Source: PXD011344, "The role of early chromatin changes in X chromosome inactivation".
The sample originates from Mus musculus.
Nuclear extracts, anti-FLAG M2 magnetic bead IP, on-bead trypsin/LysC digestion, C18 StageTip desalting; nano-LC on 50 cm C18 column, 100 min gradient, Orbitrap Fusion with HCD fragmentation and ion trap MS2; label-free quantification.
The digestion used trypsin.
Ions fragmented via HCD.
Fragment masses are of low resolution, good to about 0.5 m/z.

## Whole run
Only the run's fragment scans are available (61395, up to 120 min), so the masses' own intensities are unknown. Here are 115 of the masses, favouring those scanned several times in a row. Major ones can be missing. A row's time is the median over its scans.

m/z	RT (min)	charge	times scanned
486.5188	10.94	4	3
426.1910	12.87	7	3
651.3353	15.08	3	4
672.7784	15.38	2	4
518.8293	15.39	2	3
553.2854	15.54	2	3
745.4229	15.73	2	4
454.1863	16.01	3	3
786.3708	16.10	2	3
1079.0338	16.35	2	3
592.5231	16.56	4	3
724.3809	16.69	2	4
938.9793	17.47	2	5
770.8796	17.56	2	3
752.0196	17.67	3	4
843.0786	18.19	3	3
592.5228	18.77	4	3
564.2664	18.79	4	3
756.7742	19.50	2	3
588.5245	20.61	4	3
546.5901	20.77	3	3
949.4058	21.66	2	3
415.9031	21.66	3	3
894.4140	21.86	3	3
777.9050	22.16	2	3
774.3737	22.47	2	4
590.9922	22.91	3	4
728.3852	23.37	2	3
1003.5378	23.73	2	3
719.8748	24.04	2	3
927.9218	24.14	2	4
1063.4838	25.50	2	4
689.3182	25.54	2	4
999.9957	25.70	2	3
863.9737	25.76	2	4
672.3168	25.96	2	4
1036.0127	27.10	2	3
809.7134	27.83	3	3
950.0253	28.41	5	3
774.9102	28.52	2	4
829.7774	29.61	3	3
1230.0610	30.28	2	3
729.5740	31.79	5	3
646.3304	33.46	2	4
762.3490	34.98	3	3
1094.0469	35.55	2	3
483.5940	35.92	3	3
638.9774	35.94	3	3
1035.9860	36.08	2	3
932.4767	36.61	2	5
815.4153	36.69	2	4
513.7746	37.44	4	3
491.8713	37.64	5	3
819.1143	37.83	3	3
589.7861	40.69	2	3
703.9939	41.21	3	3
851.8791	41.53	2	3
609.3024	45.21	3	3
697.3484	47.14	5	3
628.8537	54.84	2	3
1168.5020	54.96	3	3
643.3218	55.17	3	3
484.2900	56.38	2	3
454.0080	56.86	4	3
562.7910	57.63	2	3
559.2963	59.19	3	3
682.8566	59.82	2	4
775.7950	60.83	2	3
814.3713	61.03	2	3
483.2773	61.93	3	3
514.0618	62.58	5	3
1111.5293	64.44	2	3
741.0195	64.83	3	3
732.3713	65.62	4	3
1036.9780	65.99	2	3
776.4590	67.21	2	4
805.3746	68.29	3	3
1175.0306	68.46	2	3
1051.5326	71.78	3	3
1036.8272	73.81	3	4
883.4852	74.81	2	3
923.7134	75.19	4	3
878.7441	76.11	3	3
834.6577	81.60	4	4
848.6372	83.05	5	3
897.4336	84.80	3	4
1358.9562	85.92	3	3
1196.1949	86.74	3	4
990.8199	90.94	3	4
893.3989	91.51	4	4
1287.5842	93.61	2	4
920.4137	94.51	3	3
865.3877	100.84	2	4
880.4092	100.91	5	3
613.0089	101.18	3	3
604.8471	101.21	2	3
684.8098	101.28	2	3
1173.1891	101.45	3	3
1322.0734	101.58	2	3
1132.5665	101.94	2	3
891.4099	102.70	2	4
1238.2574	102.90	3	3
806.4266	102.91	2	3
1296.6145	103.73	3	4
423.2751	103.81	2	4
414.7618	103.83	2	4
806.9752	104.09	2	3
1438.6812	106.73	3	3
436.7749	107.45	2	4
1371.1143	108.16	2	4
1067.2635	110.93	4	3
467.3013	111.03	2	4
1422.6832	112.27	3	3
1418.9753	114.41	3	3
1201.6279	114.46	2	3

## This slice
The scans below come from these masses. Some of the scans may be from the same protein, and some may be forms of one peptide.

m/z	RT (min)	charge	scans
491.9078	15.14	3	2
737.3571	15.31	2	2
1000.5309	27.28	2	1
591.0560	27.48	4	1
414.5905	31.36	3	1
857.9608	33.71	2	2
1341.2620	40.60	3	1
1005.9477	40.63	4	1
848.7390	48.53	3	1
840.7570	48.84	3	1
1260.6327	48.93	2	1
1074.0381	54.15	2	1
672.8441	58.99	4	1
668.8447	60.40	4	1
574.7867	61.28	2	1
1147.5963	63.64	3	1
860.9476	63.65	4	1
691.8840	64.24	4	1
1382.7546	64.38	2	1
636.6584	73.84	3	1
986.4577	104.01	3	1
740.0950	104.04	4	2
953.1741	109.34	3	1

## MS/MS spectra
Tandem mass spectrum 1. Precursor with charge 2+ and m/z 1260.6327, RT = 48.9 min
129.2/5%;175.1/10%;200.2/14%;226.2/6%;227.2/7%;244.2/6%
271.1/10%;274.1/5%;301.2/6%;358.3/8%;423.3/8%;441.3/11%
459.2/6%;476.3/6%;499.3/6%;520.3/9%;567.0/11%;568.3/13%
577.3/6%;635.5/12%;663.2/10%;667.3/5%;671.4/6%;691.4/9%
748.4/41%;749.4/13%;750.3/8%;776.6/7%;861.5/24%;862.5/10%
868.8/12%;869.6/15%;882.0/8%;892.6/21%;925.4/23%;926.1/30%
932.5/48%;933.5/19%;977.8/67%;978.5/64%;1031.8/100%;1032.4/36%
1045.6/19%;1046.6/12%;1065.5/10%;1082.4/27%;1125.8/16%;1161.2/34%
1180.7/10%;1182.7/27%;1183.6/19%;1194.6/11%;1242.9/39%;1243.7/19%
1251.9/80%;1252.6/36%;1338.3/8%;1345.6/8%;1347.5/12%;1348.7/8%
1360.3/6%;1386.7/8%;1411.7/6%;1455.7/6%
Sequence: AQASTPDLGHSSWHLALGGGTVTTR, probability 0.99
Fragment ions: 175.1 -> y1; 200.2 -> b2; 271.1 -> b3; 358.3 -> b4; 441.3 -> b5-18; 459.2 -> b5; 476.3 -> y4; 577.3 -> y5; 671.4 -> b7; 691.4 -> y7; 748.4 -> y8; 749.4 -> y8 iso1; 861.5 -> y9; 862.5 -> y9 iso1; 925.4 -> y18^2; 932.5 -> y10; 933.5 -> y10 iso1; 978.5 -> b10; 1031.8 -> y20^2; 1045.6 -> y11; 1046.6 -> y11 iso1; 1065.5 -> b11; 1082.4 -> y21^2; 1125.8 -> y22^2; 1161.2 -> y23^2; 1182.7 -> y12; 1183.6 -> y12 iso1; 1251.9 -> precursor-18^2; 1252.6 -> precursor-17^2; 1455.7 -> y14

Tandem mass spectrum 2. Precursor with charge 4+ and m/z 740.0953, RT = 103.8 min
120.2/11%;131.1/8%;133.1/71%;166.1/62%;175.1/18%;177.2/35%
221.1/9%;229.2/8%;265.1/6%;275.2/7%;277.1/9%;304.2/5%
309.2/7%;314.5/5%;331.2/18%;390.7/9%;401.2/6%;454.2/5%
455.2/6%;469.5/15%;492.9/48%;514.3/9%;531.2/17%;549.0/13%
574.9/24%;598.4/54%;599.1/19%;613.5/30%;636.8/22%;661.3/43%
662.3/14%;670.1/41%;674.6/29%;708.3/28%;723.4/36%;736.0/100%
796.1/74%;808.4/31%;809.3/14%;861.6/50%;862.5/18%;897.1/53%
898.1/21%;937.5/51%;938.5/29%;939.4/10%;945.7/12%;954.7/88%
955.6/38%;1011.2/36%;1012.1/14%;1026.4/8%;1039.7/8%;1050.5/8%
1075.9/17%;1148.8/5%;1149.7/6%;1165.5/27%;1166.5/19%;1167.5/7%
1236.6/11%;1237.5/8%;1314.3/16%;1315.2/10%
Sequence: ERDLFFELDAMDHLESFIAECDRR, probability 0.99
Fragment ions: 120.2 -> Imm-F; 166.1 -> y2^2; 175.1 -> y1; 275.2 -> y4^2; 331.2 -> y2; 401.2 -> b3; 469.5 -> b7^2; 492.9 -> y12^3; 514.3 -> b4; 531.2 -> y13^3 or y4-18; 549.0 -> y9^2 or y4; 574.9 -> y14^3; 598.4 -> y15^3; 613.5 -> y10^2; 636.8 -> y16^3; 661.3 -> b5; 662.3 -> b5 iso1; 670.1 -> y11^2; 674.6 -> y17^3; 796.1 -> y13^2; 808.4 -> b6; 809.3 -> b6 iso1; 861.6 -> y14^2; 897.1 -> y15^2; 937.5 -> b7; 938.5 -> b7 iso1; 945.7 -> y16-18^2; 954.7 -> y16^2; 1011.2 -> y17^2; 1039.7 -> b17-18^2; 1050.5 -> b8; 1075.9 -> y18^2; 1165.5 -> b9; 1166.5 -> b9 iso1; 1236.6 -> b10; 1237.5 -> b10 iso1; 1314.3 -> b22^2

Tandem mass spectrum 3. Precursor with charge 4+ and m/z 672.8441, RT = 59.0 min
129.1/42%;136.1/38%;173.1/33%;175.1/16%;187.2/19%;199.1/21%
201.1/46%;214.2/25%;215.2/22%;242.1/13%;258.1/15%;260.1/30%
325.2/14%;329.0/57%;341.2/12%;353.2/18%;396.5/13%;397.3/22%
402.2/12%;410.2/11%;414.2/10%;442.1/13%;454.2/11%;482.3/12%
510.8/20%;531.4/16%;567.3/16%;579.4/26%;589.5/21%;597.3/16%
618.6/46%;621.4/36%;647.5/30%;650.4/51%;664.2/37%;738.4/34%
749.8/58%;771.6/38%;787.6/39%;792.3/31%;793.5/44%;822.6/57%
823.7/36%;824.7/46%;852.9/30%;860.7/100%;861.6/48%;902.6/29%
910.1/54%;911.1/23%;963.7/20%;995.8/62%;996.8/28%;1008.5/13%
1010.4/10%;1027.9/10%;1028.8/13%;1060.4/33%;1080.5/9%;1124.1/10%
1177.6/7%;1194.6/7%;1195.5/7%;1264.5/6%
Sequence: AEQLGAEGNVDESQKILM(+15.99)EVEKVR, probability 0.99
Fragment ions: 173.1 -> a2; 175.1 -> y1; 201.1 -> b2; 329.0 -> b3; 402.2 -> y3; 414.2 -> a4; 442.1 -> b4; 482.3 -> b5-17; 531.4 -> y4; 664.2 -> y17^3; 738.4 -> y12^2; 749.8 -> y20^3; 787.6 -> y21^3; 860.7 -> y14^2; 910.1 -> y15^2; 995.8 -> y17^2; 1060.4 -> y18^2; 1124.1 -> y20^2; 1195.5 -> b12-18

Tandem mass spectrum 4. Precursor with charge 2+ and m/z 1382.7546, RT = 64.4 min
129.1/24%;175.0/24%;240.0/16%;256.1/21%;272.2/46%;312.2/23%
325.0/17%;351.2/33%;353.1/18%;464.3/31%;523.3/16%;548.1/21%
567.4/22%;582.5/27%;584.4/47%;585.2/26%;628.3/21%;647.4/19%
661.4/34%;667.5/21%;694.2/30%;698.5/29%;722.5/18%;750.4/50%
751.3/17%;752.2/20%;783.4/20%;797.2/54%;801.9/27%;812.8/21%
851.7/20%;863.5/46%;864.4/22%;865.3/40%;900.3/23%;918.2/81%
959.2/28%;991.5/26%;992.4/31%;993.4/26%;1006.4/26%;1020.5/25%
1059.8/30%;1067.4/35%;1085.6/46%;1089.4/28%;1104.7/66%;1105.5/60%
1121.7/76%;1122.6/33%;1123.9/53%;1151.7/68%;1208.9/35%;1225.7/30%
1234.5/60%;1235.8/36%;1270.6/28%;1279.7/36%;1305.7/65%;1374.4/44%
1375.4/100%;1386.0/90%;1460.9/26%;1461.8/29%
Sequence: HAAALSQALQLEAPELPVQVNPSKPR, probability 0.99
Fragment ions: 175.0 -> y1; 272.2 -> y2; 351.2 -> b4; 464.3 -> b5; 523.3 -> a6; 567.4 -> y5-17; 584.4 -> y5; 661.4 -> b7-18; 698.5 -> y6; 750.4 -> b8; 751.3 -> b8 iso1; 863.5 -> b9; 864.4 -> b9 iso1; 991.5 -> b10; 1104.7 -> b11; 1121.7 -> y10; 1122.6 -> y10 iso1; 1460.9 -> y13; 1461.8 -> y13 iso1

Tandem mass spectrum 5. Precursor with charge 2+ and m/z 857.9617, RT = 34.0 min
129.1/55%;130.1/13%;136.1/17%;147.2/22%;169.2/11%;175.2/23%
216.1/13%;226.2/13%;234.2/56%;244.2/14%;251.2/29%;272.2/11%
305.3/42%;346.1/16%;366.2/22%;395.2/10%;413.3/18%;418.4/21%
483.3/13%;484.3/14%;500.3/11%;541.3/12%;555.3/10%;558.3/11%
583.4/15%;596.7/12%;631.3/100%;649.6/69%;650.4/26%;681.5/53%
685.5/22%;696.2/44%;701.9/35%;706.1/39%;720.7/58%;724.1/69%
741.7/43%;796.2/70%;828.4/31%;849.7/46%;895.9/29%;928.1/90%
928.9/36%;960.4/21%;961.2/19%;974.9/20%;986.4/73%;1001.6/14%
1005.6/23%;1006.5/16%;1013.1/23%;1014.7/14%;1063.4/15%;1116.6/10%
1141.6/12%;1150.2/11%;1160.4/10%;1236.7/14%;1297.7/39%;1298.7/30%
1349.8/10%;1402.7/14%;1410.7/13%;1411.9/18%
Sequence: IHDLALRADYEIASK, probability 0.99
Fragment ions: 129.1 -> y1-18; 136.1 -> Imm-Y; 147.2 -> y1; 216.1 -> y2-18; 234.2 -> y2; 251.2 -> b2; 305.3 -> y3; 366.2 -> b3; 413.3 -> y7^2; 418.4 -> y4; 583.4 -> y10^2; 649.6 -> b11^2; 706.1 -> b12^2; 741.7 -> b13^2; 1005.6 -> b9; 1006.5 -> b9 iso1; 1236.7 -> y11; 1297.7 -> b11; 1298.7 -> b11 iso1; 1349.8 -> y12; 1410.7 -> b12

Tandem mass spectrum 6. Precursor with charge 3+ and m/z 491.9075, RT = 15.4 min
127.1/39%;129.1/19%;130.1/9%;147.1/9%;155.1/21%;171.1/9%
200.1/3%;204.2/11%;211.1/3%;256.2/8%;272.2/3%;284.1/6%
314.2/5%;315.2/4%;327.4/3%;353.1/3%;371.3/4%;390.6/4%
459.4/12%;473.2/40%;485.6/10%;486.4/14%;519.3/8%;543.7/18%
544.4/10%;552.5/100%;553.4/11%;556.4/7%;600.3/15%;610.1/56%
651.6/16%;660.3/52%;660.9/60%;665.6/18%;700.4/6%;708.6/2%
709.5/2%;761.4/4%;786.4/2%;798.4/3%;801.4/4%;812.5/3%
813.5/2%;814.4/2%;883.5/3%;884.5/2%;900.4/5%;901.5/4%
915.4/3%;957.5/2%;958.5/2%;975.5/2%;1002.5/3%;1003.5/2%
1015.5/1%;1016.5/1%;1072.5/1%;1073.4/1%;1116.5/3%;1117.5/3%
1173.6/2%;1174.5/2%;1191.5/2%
Sequence: GPTDWRLENSNGK, probability 0.99
Fragment ions: 127.1 -> a2; 129.1 -> y1-18; 147.1 -> y1; 155.1 -> b2; 204.2 -> y2; 256.2 -> b3; 353.1 -> b4-18; 371.3 -> b4; 459.4 -> y8^2; 473.2 -> y12^3; 519.3 -> y5; 552.5 -> y9^2; 610.1 -> y10^2; 651.6 -> y11-18^2; 660.3 -> y11^2; 761.4 -> y7; 900.4 -> y8-17

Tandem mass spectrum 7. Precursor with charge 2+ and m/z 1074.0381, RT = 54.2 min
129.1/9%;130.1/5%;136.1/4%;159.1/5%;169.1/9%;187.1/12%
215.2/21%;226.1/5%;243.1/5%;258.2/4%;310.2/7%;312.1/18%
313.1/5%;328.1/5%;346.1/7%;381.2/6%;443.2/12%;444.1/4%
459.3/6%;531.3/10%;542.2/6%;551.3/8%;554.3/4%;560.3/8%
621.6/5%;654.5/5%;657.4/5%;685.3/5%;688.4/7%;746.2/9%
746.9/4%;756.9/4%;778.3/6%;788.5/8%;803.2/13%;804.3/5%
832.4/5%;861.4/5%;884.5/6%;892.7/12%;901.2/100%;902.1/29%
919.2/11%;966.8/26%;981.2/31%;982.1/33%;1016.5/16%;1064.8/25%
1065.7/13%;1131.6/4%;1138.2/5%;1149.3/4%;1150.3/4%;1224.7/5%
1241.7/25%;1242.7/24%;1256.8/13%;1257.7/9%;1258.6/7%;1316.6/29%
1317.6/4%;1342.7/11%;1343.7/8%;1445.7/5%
Sequence: DVMPVDFTPKDNVHGLAYK picked at isotope +1, probability 0.95
Fragment ions: 129.1 -> y1-18; 136.1 -> Imm-Y; 187.1 -> a2; 215.2 -> b2; 310.2 -> y2; 328.1 -> b3-18; 346.1 -> b3; 381.2 -> y3; 443.2 -> b4; 444.1 -> b4 iso1; 542.2 -> b5; 551.3 -> y5; 621.6 -> y11^2; 657.4 -> b6; 688.4 -> y6; 803.2 -> y14^2; 884.5 -> y8-17; 901.2 -> y16^2; 919.2 -> b17^2; 966.8 -> y17^2; 1016.5 -> y9; 1064.8 -> precursor-18^2; 1224.7 -> y11-17; 1241.7 -> y11; 1242.7 -> y11 iso1; 1342.7 -> y12; 1343.7 -> y12 iso1

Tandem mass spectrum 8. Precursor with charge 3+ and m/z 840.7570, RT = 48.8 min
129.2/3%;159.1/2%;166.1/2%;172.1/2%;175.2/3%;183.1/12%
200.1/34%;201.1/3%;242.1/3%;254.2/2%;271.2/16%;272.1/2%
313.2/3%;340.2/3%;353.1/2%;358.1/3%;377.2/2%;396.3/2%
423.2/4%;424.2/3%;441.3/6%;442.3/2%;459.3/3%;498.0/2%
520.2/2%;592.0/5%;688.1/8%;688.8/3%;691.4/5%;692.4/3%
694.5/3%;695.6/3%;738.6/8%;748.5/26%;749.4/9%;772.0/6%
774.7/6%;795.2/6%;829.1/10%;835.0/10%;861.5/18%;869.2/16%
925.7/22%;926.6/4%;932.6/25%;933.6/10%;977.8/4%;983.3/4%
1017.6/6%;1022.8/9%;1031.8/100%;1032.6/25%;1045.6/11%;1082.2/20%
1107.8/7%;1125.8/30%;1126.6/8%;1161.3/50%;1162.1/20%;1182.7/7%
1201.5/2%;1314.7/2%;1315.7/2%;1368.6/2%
Same neutral mass as scan 1, in a different charge state and at about the same time. The peaks in common include that scan's y10, y11, y12, y18^2, y20^2, y21^2, y22^2 and y23^2.
Sequence: AQASTPDLGHSSWHLALGGGTVTTR, probability 0.99
Fragment ions: 159.1 -> Imm-W; 172.1 -> a2; 175.2 -> y1; 183.1 -> b2-17; 200.1 -> b2; 254.2 -> b3-17; 271.2 -> b3; 340.2 -> b4-18; 358.1 -> b4; 377.2 -> y3; 441.3 -> b5-18; 442.3 -> b5-18 iso1; 691.4 -> y7; 692.4 -> y7 iso1; 738.6 -> b14^2; 748.5 -> y8; 749.4 -> y8 iso1; 772.0 -> y15^2; 795.2 -> b15^2; 835.0 -> precursor-18^3; 861.5 -> y9; 869.2 -> y17^2; 925.7 -> y18^2; 932.6 -> y10; 933.6 -> y10 iso1; 983.3 -> y19^2; 1022.8 -> y20-18^2 or b21^2; 1031.8 -> y20^2; 1045.6 -> y11; 1082.2 -> y21^2; 1125.8 -> y22^2; 1161.3 -> y23^2; 1182.7 -> y12

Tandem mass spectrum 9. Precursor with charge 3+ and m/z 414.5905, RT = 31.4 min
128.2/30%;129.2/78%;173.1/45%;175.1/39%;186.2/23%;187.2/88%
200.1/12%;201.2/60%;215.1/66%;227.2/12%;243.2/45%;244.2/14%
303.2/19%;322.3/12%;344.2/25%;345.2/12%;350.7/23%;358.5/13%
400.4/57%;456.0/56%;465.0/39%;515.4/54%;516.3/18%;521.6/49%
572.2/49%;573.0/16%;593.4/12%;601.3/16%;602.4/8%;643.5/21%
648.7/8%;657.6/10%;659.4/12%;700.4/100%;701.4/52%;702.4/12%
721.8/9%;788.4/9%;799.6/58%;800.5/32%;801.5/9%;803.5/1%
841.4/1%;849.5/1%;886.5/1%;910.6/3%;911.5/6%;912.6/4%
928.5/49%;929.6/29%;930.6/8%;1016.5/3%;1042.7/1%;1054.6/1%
Sequence: VTLEVGKVIQR, probability 0.99
Fragment ions: 173.1 -> a2; 175.1 -> y1; 201.2 -> b2; 215.1 -> y5^3; 303.2 -> y2; 322.3 -> y5^2; 350.7 -> y6^2; 400.4 -> y7^2; 465.0 -> y8^2; 515.4 -> y4; 516.3 -> y4 iso1; 521.6 -> y9^2; 572.2 -> y10^2; 643.5 -> y5; 700.4 -> y6; 701.4 -> y6 iso1; 799.6 -> y7; 800.5 -> y7 iso1; 910.6 -> y8-18; 911.5 -> y8-17; 912.6 -> y8-17 iso1; 928.5 -> y8; 929.6 -> y8 iso1

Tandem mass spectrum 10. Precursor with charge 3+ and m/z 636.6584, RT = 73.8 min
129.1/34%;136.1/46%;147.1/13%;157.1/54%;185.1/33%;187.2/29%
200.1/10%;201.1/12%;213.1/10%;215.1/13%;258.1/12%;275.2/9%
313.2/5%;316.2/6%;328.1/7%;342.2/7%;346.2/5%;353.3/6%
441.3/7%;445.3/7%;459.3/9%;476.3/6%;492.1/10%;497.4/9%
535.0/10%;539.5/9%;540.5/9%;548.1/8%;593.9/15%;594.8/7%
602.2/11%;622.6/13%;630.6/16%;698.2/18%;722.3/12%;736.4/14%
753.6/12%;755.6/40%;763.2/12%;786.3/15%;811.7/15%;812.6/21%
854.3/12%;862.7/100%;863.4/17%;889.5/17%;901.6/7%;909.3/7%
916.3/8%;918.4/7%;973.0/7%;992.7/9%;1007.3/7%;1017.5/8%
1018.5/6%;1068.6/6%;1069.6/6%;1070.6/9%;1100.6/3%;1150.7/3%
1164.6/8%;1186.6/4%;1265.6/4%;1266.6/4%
Sequence: ALTLDETFKDAEDALQK, probability 0.98
Fragment ions: 129.1 -> y1-18; 147.1 -> y1; 157.1 -> a2; 185.1 -> b2; 275.2 -> y2; 441.3 -> y4-18; 445.3 -> y8^2; 459.3 -> y4; 630.6 -> precursor-18^3; 698.2 -> y12^2; 755.6 -> y13^2; 811.7 -> y14^2; 862.7 -> y15^2; 889.5 -> y8; 1017.5 -> y9; 1018.5 -> y9 iso1; 1164.6 -> y10; 1265.6 -> y11; 1266.6 -> y11 iso1

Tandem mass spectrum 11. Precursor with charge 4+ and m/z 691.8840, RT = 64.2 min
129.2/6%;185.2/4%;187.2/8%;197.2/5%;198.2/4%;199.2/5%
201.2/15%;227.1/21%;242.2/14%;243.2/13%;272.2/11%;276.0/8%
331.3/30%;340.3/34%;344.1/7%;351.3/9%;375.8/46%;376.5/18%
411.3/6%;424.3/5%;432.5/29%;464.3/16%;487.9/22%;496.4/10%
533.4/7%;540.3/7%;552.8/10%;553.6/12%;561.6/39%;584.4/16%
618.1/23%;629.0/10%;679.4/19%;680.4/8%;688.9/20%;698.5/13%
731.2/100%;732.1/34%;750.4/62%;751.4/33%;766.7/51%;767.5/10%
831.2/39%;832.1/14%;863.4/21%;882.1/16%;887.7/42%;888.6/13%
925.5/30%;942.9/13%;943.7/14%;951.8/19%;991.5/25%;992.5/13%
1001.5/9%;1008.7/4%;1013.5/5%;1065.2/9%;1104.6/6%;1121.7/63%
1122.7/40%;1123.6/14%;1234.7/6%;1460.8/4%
The same neutral mass as scan 4, at another charge and at about the same time. Shared peaks include scan 4's b8, b9, b10, y2, y5, y6, y10 and y13.
Sequence: HAAALSQALQLEAPELPVQVNPSKPR, probability 0.99
Fragment ions: 272.2 -> y2; 340.3 -> b7^2; 351.3 -> b4; 375.8 -> b8^2; 432.5 -> b9^2; 464.3 -> b5; 496.4 -> b10^2; 533.4 -> b6-18; 552.8 -> b11^2; 561.6 -> y10^2; 584.4 -> y5; 618.1 -> y11^2; 679.4 -> b7; 698.5 -> y6; 731.2 -> y13^2; 750.4 -> b8; 751.4 -> b8 iso1; 766.7 -> y14^2; 831.2 -> y15^2; 863.4 -> b9; 887.7 -> y16^2; 925.5 -> y8; 951.8 -> y17^2; 991.5 -> b10; 992.5 -> b10 iso1; 1121.7 -> y10; 1122.7 -> y10 iso1; 1234.7 -> y11; 1460.8 -> y13

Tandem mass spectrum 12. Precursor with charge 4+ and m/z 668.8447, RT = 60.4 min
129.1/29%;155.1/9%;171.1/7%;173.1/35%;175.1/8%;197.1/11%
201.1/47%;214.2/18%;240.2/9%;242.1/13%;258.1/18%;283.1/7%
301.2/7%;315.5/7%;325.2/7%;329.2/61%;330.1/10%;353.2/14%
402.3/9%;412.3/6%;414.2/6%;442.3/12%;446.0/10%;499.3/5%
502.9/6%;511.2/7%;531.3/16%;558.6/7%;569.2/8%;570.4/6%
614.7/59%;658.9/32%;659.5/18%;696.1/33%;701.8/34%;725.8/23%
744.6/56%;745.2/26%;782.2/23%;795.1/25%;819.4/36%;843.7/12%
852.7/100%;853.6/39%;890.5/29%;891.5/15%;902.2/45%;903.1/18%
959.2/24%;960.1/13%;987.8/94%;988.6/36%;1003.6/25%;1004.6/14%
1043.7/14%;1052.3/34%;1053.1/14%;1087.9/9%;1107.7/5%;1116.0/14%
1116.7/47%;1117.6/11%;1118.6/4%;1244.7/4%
Compared with scan 3, the neutral mass is about 16.00 Da lighter. Recurring here: scan 3's b2, b3, b4, y1, y3 and y4. Shifted by that mass, divided by the ion's charge: that scan's y14^2 to 852.7, y15^2 to 902.2, y17^2 to 987.8, y17^3 to 658.9, y18^2 to 1052.3.
Sequence: AEQLGAEGNVDESQKILMEVEKVR, probability 0.99
Fragment ions: 173.1 -> a2; 175.1 -> y1; 201.1 -> b2; 301.2 -> a3; 329.2 -> b3; 402.3 -> y3; 414.2 -> a4; 442.3 -> b4; 446.0 -> y7^2; 499.3 -> b5; 531.3 -> y4; 658.9 -> y17^3; 701.8 -> y18^3; 725.8 -> y19^3; 744.6 -> y20^3; 782.2 -> y21^3; 795.1 -> y13^2; 843.7 -> y14-18^2; 852.7 -> y14^2; 890.5 -> y7; 891.5 -> y7 iso1; 902.2 -> y15^2; 959.2 -> y16^2; 987.8 -> y17^2; 1003.6 -> y8; 1004.6 -> y8 iso1; 1052.3 -> y18^2; 1087.9 -> y19^2; 1116.0 -> y20^2; 1116.7 -> y9; 1117.6 -> y9 iso1; 1244.7 -> y10

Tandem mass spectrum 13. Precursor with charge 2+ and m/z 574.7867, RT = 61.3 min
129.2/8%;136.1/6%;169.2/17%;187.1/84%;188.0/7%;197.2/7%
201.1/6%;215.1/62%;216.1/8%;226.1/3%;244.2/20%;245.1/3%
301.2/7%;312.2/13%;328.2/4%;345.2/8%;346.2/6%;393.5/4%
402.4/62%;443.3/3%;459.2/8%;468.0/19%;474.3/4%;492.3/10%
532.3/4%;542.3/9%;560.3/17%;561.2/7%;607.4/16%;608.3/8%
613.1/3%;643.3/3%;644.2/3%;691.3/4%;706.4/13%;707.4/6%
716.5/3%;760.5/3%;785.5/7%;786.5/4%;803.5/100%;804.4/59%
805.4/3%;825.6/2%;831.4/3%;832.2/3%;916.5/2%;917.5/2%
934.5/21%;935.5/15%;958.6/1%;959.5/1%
Sequence: DVMPVDFTPK, probability 0.99
Fragment ions: 129.2 -> y1-18; 187.1 -> a2; 197.2 -> b2-18; 215.1 -> b2; 226.1 -> y2-18; 244.2 -> y2; 345.2 -> y3; 346.2 -> b3; 402.4 -> y7^2; 443.3 -> b4; 468.0 -> y8^2; 474.3 -> y4-18; 492.3 -> y4; 542.3 -> b5; 607.4 -> y5; 608.3 -> y5 iso1; 706.4 -> y6; 707.4 -> y6 iso1; 785.5 -> y7-18; 803.5 -> y7; 916.5 -> y8-18; 934.5 -> y8; 935.5 -> y8 iso1

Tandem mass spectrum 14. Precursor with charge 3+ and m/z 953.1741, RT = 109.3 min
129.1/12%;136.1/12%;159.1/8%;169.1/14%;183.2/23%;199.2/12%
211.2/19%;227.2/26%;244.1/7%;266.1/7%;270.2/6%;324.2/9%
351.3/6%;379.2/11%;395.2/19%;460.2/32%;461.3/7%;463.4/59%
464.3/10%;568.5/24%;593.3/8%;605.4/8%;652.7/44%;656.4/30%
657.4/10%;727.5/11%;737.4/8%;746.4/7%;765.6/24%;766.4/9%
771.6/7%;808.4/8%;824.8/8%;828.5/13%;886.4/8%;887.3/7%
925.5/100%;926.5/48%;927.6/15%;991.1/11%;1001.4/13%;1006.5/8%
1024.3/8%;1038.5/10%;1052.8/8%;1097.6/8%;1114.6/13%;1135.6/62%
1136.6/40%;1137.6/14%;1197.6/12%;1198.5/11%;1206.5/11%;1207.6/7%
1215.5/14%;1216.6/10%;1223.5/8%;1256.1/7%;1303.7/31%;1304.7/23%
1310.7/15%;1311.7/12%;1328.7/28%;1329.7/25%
Sequence: DKYSVFNFLTLPEPAPLPTAPVPSEK, probability 0.99
Fragment ions: 129.1 -> y1-18; 136.1 -> Imm-Y; 227.2 -> b2-17; 244.1 -> b2; 379.2 -> a3; 460.2 -> y4; 461.3 -> y4 iso1; 463.4 -> y9^2; 568.5 -> y11^2; 593.3 -> b5; 652.7 -> y13^2; 656.4 -> y6; 657.4 -> y6 iso1; 727.5 -> y7; 765.6 -> y15^2; 828.5 -> y8; 925.5 -> y9; 926.5 -> y9 iso1; 1001.4 -> b8; 1006.5 -> b18-18^2; 1038.5 -> y10; 1097.6 -> b9-17; 1114.6 -> b9; 1135.6 -> y11; 1136.6 -> y11 iso1; 1197.6 -> b10-18; 1215.5 -> b10; 1216.6 -> b10 iso1; 1303.7 -> y13; 1304.7 -> y13 iso1; 1310.7 -> b11-18; 1328.7 -> b11; 1329.7 -> b11 iso1

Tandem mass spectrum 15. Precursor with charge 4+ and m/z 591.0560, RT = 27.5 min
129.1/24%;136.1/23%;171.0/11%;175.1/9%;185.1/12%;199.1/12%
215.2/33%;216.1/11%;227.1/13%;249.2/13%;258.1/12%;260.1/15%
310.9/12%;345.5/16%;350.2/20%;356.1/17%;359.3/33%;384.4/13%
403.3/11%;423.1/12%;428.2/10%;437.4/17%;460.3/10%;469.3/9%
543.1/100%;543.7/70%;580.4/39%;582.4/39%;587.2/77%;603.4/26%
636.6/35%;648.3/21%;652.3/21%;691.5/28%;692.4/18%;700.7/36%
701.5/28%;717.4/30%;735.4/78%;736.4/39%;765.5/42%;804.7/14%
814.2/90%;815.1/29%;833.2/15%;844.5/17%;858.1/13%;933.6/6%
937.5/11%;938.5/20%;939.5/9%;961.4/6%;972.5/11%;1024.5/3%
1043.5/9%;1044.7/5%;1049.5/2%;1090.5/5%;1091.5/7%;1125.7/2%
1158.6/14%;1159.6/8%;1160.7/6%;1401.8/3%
Sequence: VRQYTSPEEIDAQLQAEKQK, probability 0.99
Fragment ions: 136.1 -> Imm-Y; 356.1 -> a3; 384.4 -> b3; 403.3 -> y3; 423.1 -> y7^2; 543.1 -> y14^3; 603.4 -> y5; 636.6 -> y11^2; 648.3 -> b5; 700.7 -> y12^2; 717.4 -> b6-18; 735.4 -> b6; 736.4 -> b6 iso1; 765.5 -> y13^2; 814.2 -> y14^2; 844.5 -> y7; 933.6 -> a8; 961.4 -> b8; 972.5 -> y8; 1043.5 -> y9; 1044.7 -> y9 iso1; 1090.5 -> b9; 1158.6 -> y10; 1159.6 -> y10 iso1

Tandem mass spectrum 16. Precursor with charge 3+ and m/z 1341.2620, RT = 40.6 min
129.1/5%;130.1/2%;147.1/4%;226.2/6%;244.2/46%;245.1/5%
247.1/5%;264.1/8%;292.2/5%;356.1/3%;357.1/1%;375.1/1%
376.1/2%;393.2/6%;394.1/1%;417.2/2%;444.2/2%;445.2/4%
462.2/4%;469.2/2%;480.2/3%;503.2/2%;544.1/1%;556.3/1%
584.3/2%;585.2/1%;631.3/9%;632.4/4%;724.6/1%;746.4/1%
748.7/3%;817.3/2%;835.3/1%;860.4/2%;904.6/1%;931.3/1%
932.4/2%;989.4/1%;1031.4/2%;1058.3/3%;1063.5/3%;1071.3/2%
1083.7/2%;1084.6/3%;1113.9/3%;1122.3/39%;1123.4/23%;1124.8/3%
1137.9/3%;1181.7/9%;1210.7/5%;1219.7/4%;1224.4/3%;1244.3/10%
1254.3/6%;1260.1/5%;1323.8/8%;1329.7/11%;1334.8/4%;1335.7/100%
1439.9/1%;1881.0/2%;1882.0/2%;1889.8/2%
Sequence: QYTSPEEIDAQLQAEKQKANEEDEQEEGGDGASGDPK picked at isotope +1, probability 0.50; or QYTSPEEIDAQLQAEKQ(+0.98)KANEEDEQEEGGDGASGDPK, probability 0.15; or QYTSPEEIDAQLQAEKQKAN(+0.98)EEDEQEEGGDGASGDPK, probability 0.10; or QYTSPEEIDAQLQAEKQKANEEDEQ(+0.98)EEGGDGASGDPK, probability 0.05
Fragment ions (first sequence): 129.1 -> y1-18; 147.1 -> y1; 226.2 -> y2-18; 244.2 -> y2; 264.1 -> a2; 292.2 -> b2; 393.2 -> b3; 394.1 -> b3 iso1; 462.2 -> b4-18; 480.2 -> b4; 503.2 -> y5; 631.3 -> y7; 632.4 -> y7 iso1; 835.3 -> b7; 860.4 -> y10; 989.4 -> y11; 1031.4 -> y20^2; 1063.5 -> b9; 1181.7 -> y33^3; 1244.3 -> y35^3

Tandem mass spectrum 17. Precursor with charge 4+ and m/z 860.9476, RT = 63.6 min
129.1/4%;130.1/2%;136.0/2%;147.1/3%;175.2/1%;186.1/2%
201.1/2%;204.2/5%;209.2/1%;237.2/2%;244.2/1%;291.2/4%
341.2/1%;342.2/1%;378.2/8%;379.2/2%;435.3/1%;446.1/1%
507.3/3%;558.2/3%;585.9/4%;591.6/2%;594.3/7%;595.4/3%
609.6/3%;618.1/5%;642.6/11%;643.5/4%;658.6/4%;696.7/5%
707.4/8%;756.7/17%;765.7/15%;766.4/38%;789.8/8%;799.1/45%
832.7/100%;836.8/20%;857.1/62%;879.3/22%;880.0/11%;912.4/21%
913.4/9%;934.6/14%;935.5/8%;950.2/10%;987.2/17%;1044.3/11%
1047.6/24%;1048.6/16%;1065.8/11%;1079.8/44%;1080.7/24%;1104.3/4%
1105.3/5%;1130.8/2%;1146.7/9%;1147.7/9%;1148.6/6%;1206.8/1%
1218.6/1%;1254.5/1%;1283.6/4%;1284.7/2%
Sequence: DYRPVHYFRPVVAATAENAHVLQVLSESSGK, probability 0.99
Fragment ions: 129.1 -> y1-18; 147.1 -> y1; 204.2 -> y2; 291.2 -> y3; 378.2 -> y4; 379.2 -> y4 iso1; 435.3 -> b3; 507.3 -> y5; 594.3 -> y6; 595.4 -> y6 iso1; 618.1 -> b9^2; 642.6 -> y12^2; 658.6 -> b17^3; 696.7 -> b18^3; 707.4 -> y7; 765.7 -> b12^2; 799.1 -> b21^3; 836.8 -> b14^2 or b22^3; 879.3 -> b23^3; 934.6 -> y9; 935.5 -> y9 iso1; 950.2 -> b25^3; 987.2 -> b17^2; 1044.3 -> b18^2; 1047.6 -> y10; 1048.6 -> y10 iso1; 1079.8 -> b19^2; 1104.3 -> y22^2; 1146.7 -> y11; 1283.6 -> y12; 1284.7 -> y12 iso1

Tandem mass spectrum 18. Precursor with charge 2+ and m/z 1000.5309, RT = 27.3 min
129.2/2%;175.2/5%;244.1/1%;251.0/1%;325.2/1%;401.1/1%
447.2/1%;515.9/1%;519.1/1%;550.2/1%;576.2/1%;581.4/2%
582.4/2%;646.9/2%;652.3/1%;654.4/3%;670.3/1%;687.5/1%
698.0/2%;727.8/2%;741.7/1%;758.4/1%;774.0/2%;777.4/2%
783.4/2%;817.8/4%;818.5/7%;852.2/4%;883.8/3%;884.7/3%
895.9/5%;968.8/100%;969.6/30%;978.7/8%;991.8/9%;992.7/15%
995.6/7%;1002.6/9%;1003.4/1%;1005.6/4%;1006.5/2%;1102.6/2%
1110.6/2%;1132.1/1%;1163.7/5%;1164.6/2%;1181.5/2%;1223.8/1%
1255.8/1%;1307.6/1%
Sequence: IHDLALRADYEIASKER, probability 0.99
Fragment ions: 175.2 -> y1; 817.8 -> y14^2; 978.7 -> y8-17; 991.8 -> precursor-18^2; 995.6 -> y8; 1005.6 -> b9; 1006.5 -> b9 iso1; 1163.7 -> y10-18

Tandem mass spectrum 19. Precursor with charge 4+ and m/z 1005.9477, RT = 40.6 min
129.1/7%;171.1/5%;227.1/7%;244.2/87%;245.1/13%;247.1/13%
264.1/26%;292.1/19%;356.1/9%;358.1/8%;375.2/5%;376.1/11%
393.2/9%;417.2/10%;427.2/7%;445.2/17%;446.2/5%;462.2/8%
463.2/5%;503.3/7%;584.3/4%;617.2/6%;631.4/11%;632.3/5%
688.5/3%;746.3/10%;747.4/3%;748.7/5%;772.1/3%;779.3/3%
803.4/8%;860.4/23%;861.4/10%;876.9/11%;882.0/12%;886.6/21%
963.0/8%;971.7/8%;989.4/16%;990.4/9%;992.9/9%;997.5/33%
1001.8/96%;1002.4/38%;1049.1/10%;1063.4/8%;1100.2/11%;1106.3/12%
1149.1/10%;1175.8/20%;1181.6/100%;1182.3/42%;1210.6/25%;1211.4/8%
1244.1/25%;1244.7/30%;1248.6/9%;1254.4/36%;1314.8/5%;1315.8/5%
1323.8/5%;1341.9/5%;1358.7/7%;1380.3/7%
Sequence: QYTSPEEIDAQLQAEKQKANEEDEQEEGGDGASGDPK, probability 0.90
Fragment ions: 129.1 -> y1-18; 227.1 -> y2-17; 244.2 -> y2; 264.1 -> a2; 292.1 -> b2; 375.2 -> b3-18; 376.1 -> b3-17; 393.2 -> b3; 462.2 -> b4-18; 503.3 -> y5; 631.4 -> y7; 632.3 -> y7 iso1; 746.3 -> y8; 747.4 -> y8 iso1; 803.4 -> y9; 860.4 -> y10; 861.4 -> y10 iso1; 989.4 -> y11; 990.4 -> y11 iso1; 1001.8 -> precursor-18^4; 1063.4 -> b9; 1149.1 -> y32^3; 1181.6 -> y33^3; 1210.6 -> y34^3; 1244.1 -> y35^3; 1380.3 -> y26^2

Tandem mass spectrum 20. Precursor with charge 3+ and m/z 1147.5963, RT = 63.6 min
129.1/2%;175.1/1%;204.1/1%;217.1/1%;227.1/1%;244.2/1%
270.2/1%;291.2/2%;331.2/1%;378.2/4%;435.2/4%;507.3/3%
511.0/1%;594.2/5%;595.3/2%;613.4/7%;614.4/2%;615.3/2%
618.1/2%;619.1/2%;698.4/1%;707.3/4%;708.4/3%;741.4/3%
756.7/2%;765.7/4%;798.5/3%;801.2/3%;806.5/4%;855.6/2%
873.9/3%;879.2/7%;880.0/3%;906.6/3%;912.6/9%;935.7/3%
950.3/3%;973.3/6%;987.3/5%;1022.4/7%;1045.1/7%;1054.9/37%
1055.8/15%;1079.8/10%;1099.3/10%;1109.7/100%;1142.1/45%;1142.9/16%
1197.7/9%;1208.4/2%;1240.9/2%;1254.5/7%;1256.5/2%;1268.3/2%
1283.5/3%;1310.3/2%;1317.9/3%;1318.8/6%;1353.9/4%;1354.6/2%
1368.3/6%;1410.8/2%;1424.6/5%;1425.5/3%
The same neutral mass as scan 17, in a different charge state and at about the same time. Shared peaks include that scan's b3, b17^2, b19^2, y2, y4, y5, y6 and y7.
Sequence: DYRPVHYFRPVVAATAENAHVLQVLSESSGK, probability 0.99
Fragment ions: 129.1 -> y1-18; 204.1 -> y2; 378.2 -> y4; 435.2 -> b3; 507.3 -> y5; 594.2 -> y6; 595.3 -> y6 iso1; 613.4 -> b5-18; 614.4 -> b5-18 iso1; 707.3 -> y7; 806.5 -> y8; 987.3 -> b17^2; 1054.9 -> y29^3; 1079.8 -> b19^2; 1099.3 -> b30^3; 1109.7 -> y30^3; 1197.7 -> b21^2; 1254.5 -> b22^2; 1354.6 -> y13; 1424.6 -> b25^2

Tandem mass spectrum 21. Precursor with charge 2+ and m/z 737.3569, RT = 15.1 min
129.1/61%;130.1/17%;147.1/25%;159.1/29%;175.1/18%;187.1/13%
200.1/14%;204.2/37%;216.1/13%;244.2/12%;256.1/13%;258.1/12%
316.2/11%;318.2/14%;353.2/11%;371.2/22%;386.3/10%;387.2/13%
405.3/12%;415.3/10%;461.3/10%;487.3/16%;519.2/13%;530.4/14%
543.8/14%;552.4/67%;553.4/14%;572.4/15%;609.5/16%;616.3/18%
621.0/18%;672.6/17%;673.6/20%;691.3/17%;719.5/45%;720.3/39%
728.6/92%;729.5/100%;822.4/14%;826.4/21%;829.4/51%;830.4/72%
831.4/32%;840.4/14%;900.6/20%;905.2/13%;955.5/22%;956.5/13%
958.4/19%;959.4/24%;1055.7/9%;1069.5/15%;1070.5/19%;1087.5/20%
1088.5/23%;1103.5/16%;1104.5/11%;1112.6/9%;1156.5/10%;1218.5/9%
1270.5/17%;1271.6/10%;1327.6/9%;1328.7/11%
The same neutral mass as scan 6, in a different charge state and at about the same time. Shared peaks include scan 6's b3, b4, y1, y2, y5 and y9^2.
Sequence: GPTDWRLENSNGK, probability 0.99
Fragment ions: 129.1 -> y1-18; 147.1 -> y1; 159.1 -> Imm-W; 187.1 -> y2-17; 204.2 -> y2; 256.1 -> b3; 318.2 -> y3; 353.2 -> b4-18; 371.2 -> b4; 387.2 -> y4-18; 405.3 -> y4; 519.2 -> y5; 552.4 -> y9^2; 728.6 -> precursor-18^2; 826.4 -> b7; 955.5 -> b8; 956.5 -> b8 iso1; 1069.5 -> b9; 1103.5 -> y9; 1104.5 -> y9 iso1; 1156.5 -> b10; 1218.5 -> y10; 1270.5 -> b11; 1271.6 -> b11 iso1; 1327.6 -> b12

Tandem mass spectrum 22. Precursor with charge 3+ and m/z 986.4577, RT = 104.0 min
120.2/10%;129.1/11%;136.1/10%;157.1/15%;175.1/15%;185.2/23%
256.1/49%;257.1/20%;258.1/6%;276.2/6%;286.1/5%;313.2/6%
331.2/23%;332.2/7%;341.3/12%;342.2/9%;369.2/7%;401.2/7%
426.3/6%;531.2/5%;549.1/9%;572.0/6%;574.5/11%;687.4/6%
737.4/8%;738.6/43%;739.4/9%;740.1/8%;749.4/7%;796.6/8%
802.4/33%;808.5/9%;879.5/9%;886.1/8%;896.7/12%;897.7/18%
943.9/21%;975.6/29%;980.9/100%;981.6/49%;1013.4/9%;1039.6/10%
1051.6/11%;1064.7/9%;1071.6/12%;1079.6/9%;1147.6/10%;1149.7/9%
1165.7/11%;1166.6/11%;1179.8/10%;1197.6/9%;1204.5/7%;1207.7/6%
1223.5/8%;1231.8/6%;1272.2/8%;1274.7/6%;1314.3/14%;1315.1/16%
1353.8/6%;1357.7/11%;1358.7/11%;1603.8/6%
The same neutral mass as scan 2, at another charge and at about the same time. Recurring here: scan 2's b3, b6, b9, b22^2, y1, y2 and y15^2.
Sequence: ERDLFFELDAMDHLESFIAECDRR, probability 0.90
Fragment ions: 120.2 -> Imm-F; 157.1 -> y1-18; 175.1 -> y1; 286.1 -> b2; 313.2 -> y2-18; 331.2 -> y2; 401.2 -> b3; 549.1 -> y4 or y9^2; 737.4 -> b18^3; 738.6 -> y12^2; 749.4 -> y6; 808.5 -> b6; 896.7 -> y15^2; 980.9 -> precursor-18^3; 1039.6 -> b17-18^2; 1079.6 -> y9-17; 1147.6 -> b9-18; 1165.7 -> b9; 1207.7 -> y10-18; 1314.3 -> b22^2

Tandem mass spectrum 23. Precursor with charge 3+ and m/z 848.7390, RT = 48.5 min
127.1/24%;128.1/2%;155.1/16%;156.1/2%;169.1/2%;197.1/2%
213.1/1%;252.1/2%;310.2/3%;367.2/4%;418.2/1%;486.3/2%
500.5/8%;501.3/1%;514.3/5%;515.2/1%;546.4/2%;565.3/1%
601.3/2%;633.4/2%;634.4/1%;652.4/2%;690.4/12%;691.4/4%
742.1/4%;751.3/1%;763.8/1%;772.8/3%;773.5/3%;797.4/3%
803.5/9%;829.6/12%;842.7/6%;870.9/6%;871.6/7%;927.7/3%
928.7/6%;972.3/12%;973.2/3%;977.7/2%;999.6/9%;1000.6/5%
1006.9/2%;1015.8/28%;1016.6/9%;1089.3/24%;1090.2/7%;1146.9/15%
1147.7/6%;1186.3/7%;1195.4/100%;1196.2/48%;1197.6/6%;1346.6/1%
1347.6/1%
Sequence: unidentified

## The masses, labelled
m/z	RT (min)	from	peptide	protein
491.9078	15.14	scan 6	GPTDWRLENSNGK	Luc7l
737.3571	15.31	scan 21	GPTDWRLENSNGK	Luc7l
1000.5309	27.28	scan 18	IHDLALRADYEIASKER	Luc7l
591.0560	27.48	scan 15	VRQYTSPEEIDAQLQAEKQK	Pdap1
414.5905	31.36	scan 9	VTLEVGKVIQR	Edf1
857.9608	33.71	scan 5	IHDLALRADYEIASK	Luc7l
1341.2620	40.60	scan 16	QYTSPEEIDAQLQAEKQKANEEDEQEEGGDGASGDPK picked at isotope +1 (only a guess)	Pdap1, if the peptide is right
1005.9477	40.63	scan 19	QYTSPEEIDAQLQAEKQKANEEDEQEEGGDGASGDPK	Pdap1
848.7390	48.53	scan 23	unknown	-
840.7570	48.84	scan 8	AQASTPDLGHSSWHLALGGGTVTTR	Gpatch1
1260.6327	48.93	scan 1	AQASTPDLGHSSWHLALGGGTVTTR	Gpatch1
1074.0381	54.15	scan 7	DVMPVDFTPKDNVHGLAYK picked at isotope +1	Gpatch1
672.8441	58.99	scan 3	AEQLGAEGNVDESQKILM(+15.99)EVEKVR	Luc7l
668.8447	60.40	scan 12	AEQLGAEGNVDESQKILMEVEKVR	Luc7l
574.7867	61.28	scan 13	DVMPVDFTPK	Gpatch1
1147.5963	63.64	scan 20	DYRPVHYFRPVVAATAENAHVLQVLSESSGK	Gpatch1
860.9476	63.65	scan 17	DYRPVHYFRPVVAATAENAHVLQVLSESSGK	Gpatch1
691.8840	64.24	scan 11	HAAALSQALQLEAPELPVQVNPSKPR	Selenoh
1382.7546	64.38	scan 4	HAAALSQALQLEAPELPVQVNPSKPR	Selenoh
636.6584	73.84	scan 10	ALTLDETFKDAEDALQK	Ttc14
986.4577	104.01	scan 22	ERDLFFELDAMDHLESFIAECDRR	Luc7l
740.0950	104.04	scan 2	ERDLFFELDAMDHLESFIAECDRR	Luc7l
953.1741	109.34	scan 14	DKYSVFNFLTLPEPAPLPTAPVPSEK	Gpatch1

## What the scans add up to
- Scans 1, 7, 8, 13, 14, 17 and 20: 5 peptides of G patch domain-containing protein 1 (Gpatch1, Q9DBM1). These scans cover residues 221-239, 371-401, 475-499 and 643-668 of its 930 residues.
- Scans 2, 3, 5, 6, 12, 18, 21 and 22: 5 peptides of Putative RNA-binding protein Luc7-like 1 (Luc7l, Q9CYI4). These scans cover residues 62-100, 140-163 and 345-357 of its 371 residues.
- Scans 15 and 19: 2 peptides of 28 kDa heat- and acid-stable phosphoprotein (Pdap1, Q3UHX2). These scans cover residues 14-52 of its 181 residues. Scan 16 may belong here too.